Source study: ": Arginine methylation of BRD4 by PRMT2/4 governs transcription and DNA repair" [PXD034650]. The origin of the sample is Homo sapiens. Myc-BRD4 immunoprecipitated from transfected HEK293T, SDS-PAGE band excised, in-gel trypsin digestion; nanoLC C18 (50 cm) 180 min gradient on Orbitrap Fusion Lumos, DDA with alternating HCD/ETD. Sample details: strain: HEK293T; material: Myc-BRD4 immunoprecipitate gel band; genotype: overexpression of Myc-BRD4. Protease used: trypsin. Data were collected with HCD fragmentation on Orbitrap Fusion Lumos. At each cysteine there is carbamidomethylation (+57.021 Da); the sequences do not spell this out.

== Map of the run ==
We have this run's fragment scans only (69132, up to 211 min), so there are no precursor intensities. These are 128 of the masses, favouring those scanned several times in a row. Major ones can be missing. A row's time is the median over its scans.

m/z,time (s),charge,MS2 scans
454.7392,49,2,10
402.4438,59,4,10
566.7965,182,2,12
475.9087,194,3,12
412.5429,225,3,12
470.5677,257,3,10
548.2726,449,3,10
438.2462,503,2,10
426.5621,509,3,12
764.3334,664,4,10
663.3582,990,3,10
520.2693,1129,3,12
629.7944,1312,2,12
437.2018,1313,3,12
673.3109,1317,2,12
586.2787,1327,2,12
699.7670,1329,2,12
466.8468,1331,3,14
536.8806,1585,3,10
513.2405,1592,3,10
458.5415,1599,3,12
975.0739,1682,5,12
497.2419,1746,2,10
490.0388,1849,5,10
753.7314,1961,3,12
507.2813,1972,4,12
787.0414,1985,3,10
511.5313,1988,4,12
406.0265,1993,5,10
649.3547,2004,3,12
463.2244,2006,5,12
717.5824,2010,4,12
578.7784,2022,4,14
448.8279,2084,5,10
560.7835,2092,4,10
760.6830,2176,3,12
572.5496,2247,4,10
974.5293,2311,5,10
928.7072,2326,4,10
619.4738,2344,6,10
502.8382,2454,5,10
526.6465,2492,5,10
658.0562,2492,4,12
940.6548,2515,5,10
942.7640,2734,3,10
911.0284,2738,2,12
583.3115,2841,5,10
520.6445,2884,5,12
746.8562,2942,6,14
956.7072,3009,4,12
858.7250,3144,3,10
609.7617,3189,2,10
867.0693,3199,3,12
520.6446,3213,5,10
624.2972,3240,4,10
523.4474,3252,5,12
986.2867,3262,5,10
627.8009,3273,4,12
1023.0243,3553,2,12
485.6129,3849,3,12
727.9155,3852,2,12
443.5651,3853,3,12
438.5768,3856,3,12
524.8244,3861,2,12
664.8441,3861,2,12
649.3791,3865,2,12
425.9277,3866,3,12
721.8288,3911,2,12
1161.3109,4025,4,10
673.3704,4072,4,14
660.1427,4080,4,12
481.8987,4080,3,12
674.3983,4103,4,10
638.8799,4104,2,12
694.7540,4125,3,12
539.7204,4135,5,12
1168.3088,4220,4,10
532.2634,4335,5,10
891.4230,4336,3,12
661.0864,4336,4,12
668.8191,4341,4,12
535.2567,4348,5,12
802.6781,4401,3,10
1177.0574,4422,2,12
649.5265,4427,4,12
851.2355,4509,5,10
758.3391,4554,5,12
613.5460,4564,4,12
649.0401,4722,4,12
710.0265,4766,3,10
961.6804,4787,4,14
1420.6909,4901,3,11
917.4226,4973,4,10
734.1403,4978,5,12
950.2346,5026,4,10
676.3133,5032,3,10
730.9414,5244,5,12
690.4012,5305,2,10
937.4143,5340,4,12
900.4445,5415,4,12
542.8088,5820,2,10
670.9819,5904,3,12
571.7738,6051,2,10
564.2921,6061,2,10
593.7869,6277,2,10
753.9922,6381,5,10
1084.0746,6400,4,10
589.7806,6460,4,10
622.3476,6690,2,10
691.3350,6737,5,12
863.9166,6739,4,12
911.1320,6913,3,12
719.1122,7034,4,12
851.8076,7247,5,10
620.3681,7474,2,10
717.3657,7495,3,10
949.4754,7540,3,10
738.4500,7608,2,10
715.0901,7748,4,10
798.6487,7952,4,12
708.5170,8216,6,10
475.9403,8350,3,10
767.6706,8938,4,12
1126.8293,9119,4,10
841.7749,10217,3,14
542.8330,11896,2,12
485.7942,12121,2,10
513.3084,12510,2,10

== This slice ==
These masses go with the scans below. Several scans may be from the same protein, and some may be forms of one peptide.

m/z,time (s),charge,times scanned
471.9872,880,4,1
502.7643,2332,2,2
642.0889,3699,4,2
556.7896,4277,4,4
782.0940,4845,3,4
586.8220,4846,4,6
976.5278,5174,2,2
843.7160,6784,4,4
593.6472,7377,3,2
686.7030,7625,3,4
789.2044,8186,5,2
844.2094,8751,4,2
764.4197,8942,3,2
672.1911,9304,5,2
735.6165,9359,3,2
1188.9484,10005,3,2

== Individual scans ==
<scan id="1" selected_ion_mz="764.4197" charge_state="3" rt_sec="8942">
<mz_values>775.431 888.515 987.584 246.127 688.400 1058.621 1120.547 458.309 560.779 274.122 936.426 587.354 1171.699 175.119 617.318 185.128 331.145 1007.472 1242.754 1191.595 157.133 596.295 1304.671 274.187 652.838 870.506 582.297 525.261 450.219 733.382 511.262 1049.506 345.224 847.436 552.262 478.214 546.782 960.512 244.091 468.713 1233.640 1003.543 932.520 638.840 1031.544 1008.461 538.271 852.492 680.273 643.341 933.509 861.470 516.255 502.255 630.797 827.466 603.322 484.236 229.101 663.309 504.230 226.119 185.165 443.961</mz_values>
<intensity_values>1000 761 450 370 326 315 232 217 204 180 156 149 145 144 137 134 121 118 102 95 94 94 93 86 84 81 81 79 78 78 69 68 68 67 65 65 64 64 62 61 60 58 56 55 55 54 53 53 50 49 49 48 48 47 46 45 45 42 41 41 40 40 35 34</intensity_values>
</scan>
Assigned peaks:
y1 +R 175.119
y2 +V 274.187
y3 +A 345.224
y4 +L 458.309
y5 +E 587.354
y6 +T 688.400
y7 +S 775.431
y8 +L 888.515
y9 +V 987.584
y10 +A 1058.621
y11 +L 1171.699
y12 +A 1242.754
b2 +CL 274.122
b3 +G 331.145
b4 +F 478.214
b6 +SD 680.273
b8 +KQ 936.426
b8++ 468.713
b9 +I 1049.506
b9++ 525.261
b10 +A 1120.547
b10++ 560.779
b11 +L 1233.640
b11++ 617.318
b12 +A 1304.671
b12++ 652.838
y8-H2O 870.506
b9-H2O++ 516.255
b10-NH3++ 552.262
a2 246.127
a4 450.219
internal IA-CO 157.133
internal IA 185.128
Match: CLGFSDKQIALAVLSTELAVR (firm, 99%)

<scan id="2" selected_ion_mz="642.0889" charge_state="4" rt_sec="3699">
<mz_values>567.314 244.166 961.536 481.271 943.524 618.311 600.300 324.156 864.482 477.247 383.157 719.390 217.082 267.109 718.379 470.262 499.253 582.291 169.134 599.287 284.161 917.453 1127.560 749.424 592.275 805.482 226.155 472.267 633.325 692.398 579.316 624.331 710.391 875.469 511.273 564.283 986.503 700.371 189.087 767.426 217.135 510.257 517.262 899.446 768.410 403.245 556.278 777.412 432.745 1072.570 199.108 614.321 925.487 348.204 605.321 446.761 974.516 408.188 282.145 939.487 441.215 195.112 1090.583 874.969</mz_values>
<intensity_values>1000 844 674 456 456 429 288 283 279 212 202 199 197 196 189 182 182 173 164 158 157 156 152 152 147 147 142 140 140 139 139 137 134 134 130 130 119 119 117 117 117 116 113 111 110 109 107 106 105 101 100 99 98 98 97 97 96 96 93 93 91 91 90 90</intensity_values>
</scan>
Assigned peaks: none made
Match: no confident match

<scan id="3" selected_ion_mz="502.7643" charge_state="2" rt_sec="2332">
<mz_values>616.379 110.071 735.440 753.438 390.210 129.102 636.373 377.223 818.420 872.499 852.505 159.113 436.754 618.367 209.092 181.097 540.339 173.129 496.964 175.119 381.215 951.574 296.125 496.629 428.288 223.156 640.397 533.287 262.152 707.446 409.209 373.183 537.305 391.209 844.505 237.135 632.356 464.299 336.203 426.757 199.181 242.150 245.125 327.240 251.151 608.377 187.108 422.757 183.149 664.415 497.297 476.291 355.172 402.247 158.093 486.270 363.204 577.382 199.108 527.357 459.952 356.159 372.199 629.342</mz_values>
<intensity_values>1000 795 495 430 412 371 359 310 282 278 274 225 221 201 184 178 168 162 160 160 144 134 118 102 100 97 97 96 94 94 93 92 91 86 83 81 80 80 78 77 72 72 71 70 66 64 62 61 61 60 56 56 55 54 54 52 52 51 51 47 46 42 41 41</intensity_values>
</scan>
Assigned peaks:
y1 +R 175.119
y4 +GIG 402.247
y5 +M 533.287
y6 +V 632.356
y8 +GE 818.420
b2 +SV 187.108
y1-NH3 158.093
y7-H2O++ 372.199
a2 159.113
Match: SVGEVMGIGR (good, 90%)

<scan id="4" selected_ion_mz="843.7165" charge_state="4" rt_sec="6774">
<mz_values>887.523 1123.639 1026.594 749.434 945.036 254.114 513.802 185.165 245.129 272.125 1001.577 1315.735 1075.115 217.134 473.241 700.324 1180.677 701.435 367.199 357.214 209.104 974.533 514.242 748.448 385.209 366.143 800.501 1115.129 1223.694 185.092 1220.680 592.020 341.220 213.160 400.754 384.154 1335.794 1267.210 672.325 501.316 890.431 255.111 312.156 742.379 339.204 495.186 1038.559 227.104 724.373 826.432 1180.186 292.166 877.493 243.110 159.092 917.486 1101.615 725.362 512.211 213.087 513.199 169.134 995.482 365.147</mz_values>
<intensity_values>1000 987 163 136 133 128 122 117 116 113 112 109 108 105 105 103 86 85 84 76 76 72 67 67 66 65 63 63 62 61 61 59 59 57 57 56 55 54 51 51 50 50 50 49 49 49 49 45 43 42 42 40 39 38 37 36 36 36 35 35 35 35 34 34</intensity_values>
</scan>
Assigned peaks:
y4 501.316
y6 +SI 701.435
y7 +V 800.501
y7++ 400.754
y9 +PE 1026.594
y9++ 513.802
y12 +PLV 1335.794
y16++ 887.523
y16+++ 592.020
y17++ +D 945.036
y18++ +L 1001.577
y19++ +F 1075.115
y20++ +P 1123.639
y20+++ 749.434
y21++ +L 1180.186
y22++ +S 1223.694
y23++ +S 1267.210
y24++ +P 1315.735
y24+++ 877.493
b2 +LV 213.160
b3 +Q 341.220
b7 742.379
y20-NH3++ 1115.129
b7-H2O 724.373
b10-H2O 995.482
a2 185.165
internal PS 185.092
internal DP 213.087
internal PF-CO 217.134
internal EP 227.104
internal QN 243.110
internal PF 245.129
internal PSS-H2O 254.114
internal PSS 272.125
internal PSSL 385.209
internal PFLD 473.241
y21++ M+1 1180.677
Match: LVQNGTEPSSLPFLDPNARPLVPEVSIKTPR (firm, 99%)

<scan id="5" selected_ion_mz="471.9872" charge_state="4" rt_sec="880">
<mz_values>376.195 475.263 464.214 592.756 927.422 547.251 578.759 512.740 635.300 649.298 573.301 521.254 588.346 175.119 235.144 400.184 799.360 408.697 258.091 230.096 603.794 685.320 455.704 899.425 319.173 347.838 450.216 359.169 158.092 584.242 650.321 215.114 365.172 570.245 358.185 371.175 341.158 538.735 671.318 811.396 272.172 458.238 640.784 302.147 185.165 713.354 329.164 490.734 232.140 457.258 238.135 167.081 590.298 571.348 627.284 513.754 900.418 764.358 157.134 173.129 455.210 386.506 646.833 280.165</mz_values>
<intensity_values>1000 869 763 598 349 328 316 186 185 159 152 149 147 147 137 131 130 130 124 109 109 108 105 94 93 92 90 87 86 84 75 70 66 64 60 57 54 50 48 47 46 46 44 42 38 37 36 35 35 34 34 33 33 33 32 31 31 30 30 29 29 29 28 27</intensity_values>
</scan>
Assigned peaks:
y1 +R 175.119
y2 +G 232.140
y3 +S 319.173
y4 +G 376.195
y5 +V 475.263
y5++ 238.135
y6 +L 588.346
b6 685.320
b7 +N 799.360
b7++ 400.184
b8 +Q 927.422
b8++ 464.214
b9++ +P 512.740
b10++ +C 592.756
b11++ +L 649.298
y1-NH3 158.092
y2-NH3 215.114
y3-NH3 302.147
y4-H2O 358.185
y4-NH3 359.169
y5-NH3 458.238
b8-H2O++ 455.210
b8-NH3++ 455.704
b10-NH3++ 584.242
b11-NH3++ 640.784
a8 899.425
internal PC-CO 230.096
internal PC 258.091
internal PCL 371.175
Match: YGNRGHNQPCLLVGSGR (firm, 99%)

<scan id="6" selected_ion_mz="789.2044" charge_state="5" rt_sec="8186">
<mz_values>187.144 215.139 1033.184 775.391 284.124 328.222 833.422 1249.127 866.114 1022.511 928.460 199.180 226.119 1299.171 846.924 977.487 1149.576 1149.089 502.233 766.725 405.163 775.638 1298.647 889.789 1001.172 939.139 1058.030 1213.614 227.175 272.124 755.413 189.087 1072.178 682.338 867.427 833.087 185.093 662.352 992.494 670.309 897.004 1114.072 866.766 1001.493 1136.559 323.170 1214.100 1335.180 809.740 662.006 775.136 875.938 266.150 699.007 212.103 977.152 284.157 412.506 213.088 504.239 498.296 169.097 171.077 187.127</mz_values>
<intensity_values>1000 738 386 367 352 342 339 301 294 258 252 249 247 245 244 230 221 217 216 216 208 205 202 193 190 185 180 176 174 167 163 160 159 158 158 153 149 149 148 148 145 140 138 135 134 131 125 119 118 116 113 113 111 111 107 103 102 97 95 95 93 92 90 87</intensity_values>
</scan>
Assigned peaks:
y5 682.338
y8 +PKD 1022.511
y9 +N 1136.559
y14++ 846.924
y15++ +Y 928.460
y16++ +K 992.494
y16+++ 662.006
y19++ +ALE 1149.089
y20++ +E 1213.614
y21++ +A 1249.127
y21+++ 833.087
y22++ +V 1298.647
y22+++ 866.114
y23+++ +A 889.789
y25+++ +DF 977.152
y27+++ +PA 1033.184
b2 +TI 215.139
b3 +L 328.222
a2 187.144
internal PA 169.097
internal ST-H2O 171.077
internal DP-CO 185.093
internal ST 189.087
internal IL-CO 199.180
internal NP 212.103
internal DP 213.088
internal IL 227.175
internal AEA 272.124
internal DPA 284.124
internal STTD 405.163
internal PADFA 502.233
y21+++ M+1 833.422
y25+++ M+1 977.487
Match: TILLSTTDPADFAVAEALEKYGLEKENPKDYCIAR (good, 90%)

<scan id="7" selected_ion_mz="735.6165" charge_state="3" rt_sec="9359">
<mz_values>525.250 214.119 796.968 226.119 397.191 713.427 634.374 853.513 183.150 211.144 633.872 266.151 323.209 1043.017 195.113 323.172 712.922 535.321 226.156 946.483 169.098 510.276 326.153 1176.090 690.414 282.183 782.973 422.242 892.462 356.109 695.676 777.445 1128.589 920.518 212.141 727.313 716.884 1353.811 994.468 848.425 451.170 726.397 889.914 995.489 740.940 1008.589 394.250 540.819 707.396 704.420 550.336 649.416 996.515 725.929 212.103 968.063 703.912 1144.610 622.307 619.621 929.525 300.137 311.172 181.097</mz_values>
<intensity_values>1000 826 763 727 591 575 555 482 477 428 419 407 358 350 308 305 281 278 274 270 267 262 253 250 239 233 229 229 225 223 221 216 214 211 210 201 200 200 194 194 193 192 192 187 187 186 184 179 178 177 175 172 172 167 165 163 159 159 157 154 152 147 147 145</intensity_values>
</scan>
Assigned peaks: none made
Match: none found

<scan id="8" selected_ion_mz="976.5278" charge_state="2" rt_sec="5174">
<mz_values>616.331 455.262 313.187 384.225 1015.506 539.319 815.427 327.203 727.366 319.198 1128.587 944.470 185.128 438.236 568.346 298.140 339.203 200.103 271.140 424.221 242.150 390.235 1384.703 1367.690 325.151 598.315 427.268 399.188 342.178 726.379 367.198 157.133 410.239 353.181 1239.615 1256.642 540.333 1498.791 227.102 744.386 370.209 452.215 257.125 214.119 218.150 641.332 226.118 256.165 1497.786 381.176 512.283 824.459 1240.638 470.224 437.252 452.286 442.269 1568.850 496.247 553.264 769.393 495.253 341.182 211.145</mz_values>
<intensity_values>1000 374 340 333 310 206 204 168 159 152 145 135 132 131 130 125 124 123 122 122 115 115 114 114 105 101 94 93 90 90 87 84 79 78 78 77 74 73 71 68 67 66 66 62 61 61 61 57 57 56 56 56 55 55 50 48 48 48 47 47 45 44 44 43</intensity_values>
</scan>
Assigned peaks:
y2 +AK 218.150
y3 +T 319.198
y4 +A 390.235
y6 +PE 616.331
y7 +Q 744.386
y8 +A 815.427
y9 +E 944.470
y10 +A 1015.506
y11 +L 1128.587
y12 +Q 1256.642
y13 +Q 1384.703
y14 +I 1497.786
b2 +AL 185.128
b3 +Q 313.187
b4 +A 384.225
b5 +A 455.262
b6 +I 568.346
b8 +QQ 824.459
y6-H2O 598.315
y7-H2O 726.379
y7-NH3 727.366
y12-NH3 1239.615
y13-NH3 1367.690
b4-NH3 367.198
b5-H2O 437.252
b5-NH3 438.236
a2 157.133
a5 427.268
internal QA 200.103
internal QP 226.118
internal PE 227.102
internal LQ 242.150
internal AAI 256.165
internal QQ 257.125
internal QAA 271.140
internal PEA 298.140
internal IQQ 370.209
internal PEAT 399.188
internal PEATA 470.224
y14 M+1 1498.791
Match: ALQAAIQQLAEAQPEATAK (firm, 99%)

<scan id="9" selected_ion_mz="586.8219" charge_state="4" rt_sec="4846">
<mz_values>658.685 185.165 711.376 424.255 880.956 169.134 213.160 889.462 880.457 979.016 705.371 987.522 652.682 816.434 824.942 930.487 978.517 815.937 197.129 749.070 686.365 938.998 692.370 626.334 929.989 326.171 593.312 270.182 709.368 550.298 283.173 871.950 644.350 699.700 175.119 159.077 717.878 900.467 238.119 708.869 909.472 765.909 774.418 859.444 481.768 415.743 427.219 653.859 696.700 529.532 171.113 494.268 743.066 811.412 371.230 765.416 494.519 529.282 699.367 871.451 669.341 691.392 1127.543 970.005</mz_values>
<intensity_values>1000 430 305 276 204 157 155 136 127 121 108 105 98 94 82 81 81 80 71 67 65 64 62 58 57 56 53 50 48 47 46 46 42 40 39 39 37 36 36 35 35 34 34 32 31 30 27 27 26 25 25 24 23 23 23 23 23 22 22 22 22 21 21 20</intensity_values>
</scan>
Assigned peaks:
y1 +R 175.119
y7++ 424.255
y7+++ 283.173
y8++ +D 481.768
y12++ 717.878
y13++ +I 774.418
y14++ +T 824.942
y14+++ 550.298
y15++ +E 889.462
y15+++ 593.312
y16++ +V 938.998
y16+++ 626.334
y17++ +P 987.522
y17+++ 658.685
y18+++ +T 692.370
y19+++ +G 711.376
y20+++ +L 749.070
b2 +VL 213.160
b3 +G 270.182
b4 +T 371.230
y7-NH3++ 415.743
y11-H2O++ 644.350
y12-H2O++ 708.869
y12-NH3++ 709.368
y13-H2O++ 765.416
y13-NH3++ 765.909
y14-H2O++ 815.937
y14-NH3++ 816.434
y15-H2O++ 880.457
y15-NH3++ 880.956
y16-H2O++ 929.989
y16-NH3++ 930.487
y17-H2O++ 978.517
y17-NH3++ 979.016
a2 185.165
internal GT 159.077
internal PV-CO 169.134
internal LG 171.113
internal PV 197.129
internal PVE 326.171
internal TPVE 427.219
internal PVETIE 669.341
Match: VLGTPVETIELTEDRRAFAAR (firm, 99%)

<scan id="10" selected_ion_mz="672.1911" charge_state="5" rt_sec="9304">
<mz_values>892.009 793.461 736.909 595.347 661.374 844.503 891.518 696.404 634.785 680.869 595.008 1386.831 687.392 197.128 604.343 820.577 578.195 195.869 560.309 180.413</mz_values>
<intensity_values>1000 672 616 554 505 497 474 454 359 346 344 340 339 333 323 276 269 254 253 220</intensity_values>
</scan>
Assigned peaks:
y7 844.503
y13++ 736.909
y14++ +L 793.461
y16++ +PV 891.518
b11++ 604.343
b13++ +LA 696.404
b11-H2O++ 595.347
b13-H2O++ 687.392
internal PV 197.128
Match: QIGSVIRNPEILAIAPVLLDALTDPSRKTQK (tentative, 60%); something else (tentative, 40%)

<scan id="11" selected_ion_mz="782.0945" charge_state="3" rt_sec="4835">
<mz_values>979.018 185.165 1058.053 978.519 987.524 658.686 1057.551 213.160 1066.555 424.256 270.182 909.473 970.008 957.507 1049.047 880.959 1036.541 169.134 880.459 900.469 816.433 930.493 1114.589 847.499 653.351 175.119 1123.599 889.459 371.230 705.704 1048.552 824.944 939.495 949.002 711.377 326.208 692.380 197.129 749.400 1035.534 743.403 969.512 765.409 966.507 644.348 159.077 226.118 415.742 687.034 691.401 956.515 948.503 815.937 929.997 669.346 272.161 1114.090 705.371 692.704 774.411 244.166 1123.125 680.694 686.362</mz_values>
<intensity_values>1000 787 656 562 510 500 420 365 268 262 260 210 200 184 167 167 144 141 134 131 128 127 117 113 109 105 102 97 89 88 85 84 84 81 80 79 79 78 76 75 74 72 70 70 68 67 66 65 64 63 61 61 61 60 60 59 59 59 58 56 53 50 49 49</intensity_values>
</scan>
The same neutral mass as scan 9, at another charge and at about the same time. Recurring here: that scan's b3, b4, y1, y7++, y14++, y15++, y17++ and y19+++.
Assigned peaks:
y1 +R 175.119
y6 691.401
y7 +R 847.499
y7++ 424.256
y11++ 653.351
y14++ +TIE 824.944
y15++ +E 889.459
y17++ +PV 987.524
y19++ +GT 1066.555
y19+++ 711.377
b2 +VL 213.160
b3 +G 270.182
b4 +T 371.230
y7-NH3++ 415.742
y11-H2O++ 644.348
y13-H2O++ 765.409
y14-H2O++ 815.937
y14-NH3++ 816.433
y15-H2O++ 880.459
y15-NH3++ 880.959
y16-H2O++ 929.997
y16-NH3++ 930.493
y17-H2O++ 978.519
y17-NH3++ 979.018
y19-H2O++ 1057.551
y19-NH3++ 1058.053
y20-H2O++ 1114.090
y20-NH3++ 1114.589
a2 185.165
internal GT 159.077
internal PV-CO 169.134
internal PV 197.129
internal LGT 272.161
internal PVETIE 669.346
Match: VLGTPVETIELTEDRRAFAAR (firm, 99%)

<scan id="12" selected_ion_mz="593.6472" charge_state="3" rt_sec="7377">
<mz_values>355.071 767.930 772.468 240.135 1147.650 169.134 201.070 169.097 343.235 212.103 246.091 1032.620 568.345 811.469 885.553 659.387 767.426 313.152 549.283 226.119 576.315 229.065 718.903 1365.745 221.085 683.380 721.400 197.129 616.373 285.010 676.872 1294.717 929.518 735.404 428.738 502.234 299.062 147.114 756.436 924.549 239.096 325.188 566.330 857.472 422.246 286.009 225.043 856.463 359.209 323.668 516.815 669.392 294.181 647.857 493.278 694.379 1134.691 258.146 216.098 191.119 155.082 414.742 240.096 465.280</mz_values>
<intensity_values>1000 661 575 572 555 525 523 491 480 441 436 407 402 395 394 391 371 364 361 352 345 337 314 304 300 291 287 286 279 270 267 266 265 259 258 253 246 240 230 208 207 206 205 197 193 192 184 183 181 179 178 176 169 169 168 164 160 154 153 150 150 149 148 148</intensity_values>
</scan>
Assigned peaks:
y1 +K 147.114
y5 659.387
y6 +L 772.468
y7 +L 885.553
y8 +F 1032.620
y8++ 516.815
y9 +D 1147.650
y10 +F 1294.717
y10++ 647.857
y11 +A 1365.745
y11++ 683.380
y12++ +A 718.903
y13++ +P 767.426
b2 +MN 246.091
y2-H2O 258.146
b2-NH3 229.065
internal PAA 240.135
internal PAAFD 502.234
y13++ M+1 767.930
Match: MNPAAFDFLLQRVEK (firm, 99%)

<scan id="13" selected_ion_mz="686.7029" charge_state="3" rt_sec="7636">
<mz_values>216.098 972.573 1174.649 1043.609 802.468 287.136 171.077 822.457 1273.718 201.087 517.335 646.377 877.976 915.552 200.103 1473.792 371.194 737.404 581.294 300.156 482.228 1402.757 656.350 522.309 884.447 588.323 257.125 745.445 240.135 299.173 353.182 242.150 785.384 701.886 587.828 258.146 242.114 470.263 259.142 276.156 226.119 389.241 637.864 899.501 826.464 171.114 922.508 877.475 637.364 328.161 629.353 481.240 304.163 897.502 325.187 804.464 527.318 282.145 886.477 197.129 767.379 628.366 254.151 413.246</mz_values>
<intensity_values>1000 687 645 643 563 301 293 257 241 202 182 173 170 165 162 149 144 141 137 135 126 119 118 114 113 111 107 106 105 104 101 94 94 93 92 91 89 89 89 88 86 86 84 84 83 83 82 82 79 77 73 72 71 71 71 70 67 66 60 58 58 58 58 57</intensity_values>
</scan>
Assigned peaks:
y2 +EK 276.156
y3 +L 389.241
y4 +K 517.335
y5 +E 646.377
y6 +V 745.445
y7 +G 802.468
y8 +L 915.552
y9 +G 972.573
y10 +A 1043.609
y10++ 522.309
y11 +M 1174.649
y11++ 587.828
y12 +V 1273.718
y12++ 637.364
y13 +E 1402.757
y13++ 701.886
y14 +A 1473.792
y14++ 737.404
y16++ +GL 822.457
y17++ +Q 886.477
b3 +SGA 216.098
b4 +A 287.136
b9 785.384
b10 +V 884.447
y2-H2O 258.146
y5-H2O 628.366
y5-NH3 629.353
y17-H2O++ 877.475
y17-NH3++ 877.976
a4 259.142
internal GL 171.114
internal AQ 200.103
internal AE 201.087
internal GLA 242.150
internal AQG 257.125
internal AEV-H2O 282.145
internal QGL 299.173
internal AEV 300.156
internal GAAQ 328.161
internal GLAE 371.194
y12++ M+1 637.864
Match: SGAAQGLAEVMAGLGVEKLEK (firm, 99%)

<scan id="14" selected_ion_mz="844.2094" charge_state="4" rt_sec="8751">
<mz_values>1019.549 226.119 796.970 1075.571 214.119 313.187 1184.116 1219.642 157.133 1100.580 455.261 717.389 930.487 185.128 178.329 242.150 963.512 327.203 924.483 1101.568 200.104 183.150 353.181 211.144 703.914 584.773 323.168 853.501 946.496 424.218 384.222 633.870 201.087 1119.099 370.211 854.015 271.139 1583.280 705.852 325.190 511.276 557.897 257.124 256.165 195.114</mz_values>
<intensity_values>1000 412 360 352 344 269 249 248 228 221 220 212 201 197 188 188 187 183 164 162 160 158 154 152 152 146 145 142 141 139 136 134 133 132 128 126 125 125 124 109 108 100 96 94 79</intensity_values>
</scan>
Compared with scan 8, the neutral mass is about 1421.77 Da heavier. Recurring here: scan 8's b2, b3, b4 and b5.
Assigned peaks:
y10 963.512
y11 +H 1100.580
y20++ 1019.549
y22++ +AQ 1119.099
b2 +AL 185.128
b3 +Q 313.187
b4 +A 384.222
b5 +A 455.261
a2 157.133
internal AAI 256.165
internal QAA 271.139
internal IQQ 370.211
Match: ALQAAIQQLAEAQPEATAKNLLHSLQSSGIGSK (good, 90%)

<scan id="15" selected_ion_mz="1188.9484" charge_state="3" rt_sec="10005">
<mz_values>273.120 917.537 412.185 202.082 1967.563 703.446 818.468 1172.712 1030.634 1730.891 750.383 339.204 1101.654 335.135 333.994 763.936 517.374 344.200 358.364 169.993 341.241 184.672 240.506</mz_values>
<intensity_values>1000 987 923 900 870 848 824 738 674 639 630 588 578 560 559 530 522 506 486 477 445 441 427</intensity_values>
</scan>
Assigned peaks:
y6 703.446
y7 +D 818.468
y8 +V 917.537
y9 +I 1030.634
y10 +A 1101.654
y11 +A 1172.712
b2 +NS 202.082
b3 +A 273.120
internal QPL 339.204
internal PGEQ 412.185
Match: NSAPLPGEQPLQLFVENPSEEDAAIVDKILSSR selected as M+1 (good, 90%)

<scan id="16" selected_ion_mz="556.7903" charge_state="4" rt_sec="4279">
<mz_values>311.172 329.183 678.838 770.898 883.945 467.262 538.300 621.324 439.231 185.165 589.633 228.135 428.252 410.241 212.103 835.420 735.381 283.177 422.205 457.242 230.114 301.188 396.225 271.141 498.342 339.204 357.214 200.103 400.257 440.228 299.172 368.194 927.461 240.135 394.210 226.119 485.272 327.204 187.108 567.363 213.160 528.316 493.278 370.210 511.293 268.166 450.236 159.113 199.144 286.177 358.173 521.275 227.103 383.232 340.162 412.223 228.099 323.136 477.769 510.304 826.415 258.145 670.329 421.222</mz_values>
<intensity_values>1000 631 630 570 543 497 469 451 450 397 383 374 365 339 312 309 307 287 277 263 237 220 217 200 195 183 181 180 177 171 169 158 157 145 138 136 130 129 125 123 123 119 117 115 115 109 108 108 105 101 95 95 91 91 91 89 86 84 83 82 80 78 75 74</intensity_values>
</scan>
Assigned peaks:
y7++ 477.769
y10++ +SAE 621.324
y11++ +D 678.838
y12++ +I 735.381
y14++ +EA 835.420
y15++ +P 883.945
y15+++ 589.633
y16++ +S 927.461
b2 +VL 213.160
y11-NH3++ 670.329
y14-H2O++ 826.415
a2 185.165
Match: VLGTSPEAIDSAENRFKFSR (good, 90%)

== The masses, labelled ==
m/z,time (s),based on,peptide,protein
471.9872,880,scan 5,YGNRGHNQPCLLVGSGR,CAD
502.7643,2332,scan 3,SVGEVMGIGR,CAD
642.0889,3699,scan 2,unassigned,-
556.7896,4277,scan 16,VLGTSPEAIDSAENRFKFSR,CAD
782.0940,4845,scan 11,VLGTPVETIELTEDRRAFAAR,CAD
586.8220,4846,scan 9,VLGTPVETIELTEDRRAFAAR,CAD
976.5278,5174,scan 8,ALQAAIQQLAEAQPEATAK,GCN1
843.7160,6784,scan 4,LVQNGTEPSSLPFLDPNARPLVPEVSIKTPR,CAD
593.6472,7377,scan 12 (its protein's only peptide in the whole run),MNPAAFDFLLQRVEK,POLE (rests on one peptide)
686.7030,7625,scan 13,SGAAQGLAEVMAGLGVEKLEK,GCN1
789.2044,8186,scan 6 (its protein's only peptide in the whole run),TILLSTTDPADFAVAEALEKYGLEKENPKDYCIAR,AFDN (rests on one peptide)
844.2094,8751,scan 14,ALQAAIQQLAEAQPEATAKNLLHSLQSSGIGSK,GCN1
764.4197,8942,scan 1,CLGFSDKQIALAVLSTELAVR,CAD
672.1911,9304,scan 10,QIGSVIRNPEILAIAPVLLDALTDPSRKTQK (uncertain),"GCN1, if the peptide is right"
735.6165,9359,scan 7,unassigned,-
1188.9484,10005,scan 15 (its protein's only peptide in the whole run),NSAPLPGEQPLQLFVENPSEEDAAIVDKILSSR selected as M+1,CHD9 (rests on one peptide)

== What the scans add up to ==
- Scans 1, 3, 4, 5, 9, 11 and 16: 6 peptides of Multifunctional protein CAD (CAD, P27708). These scans cover residues 138-168, 271-287, 501-521, 761-770, 868-888 and 1034-1053 of its 2225 residues.
- Scans 8, 13 and 14: 3 peptides of Stalled ribosome sensor GCN1 (GCN1, Q92616). These scans cover residues 69-101 and 1714-1734 of its 2671 residues. Scan 10 may belong here too.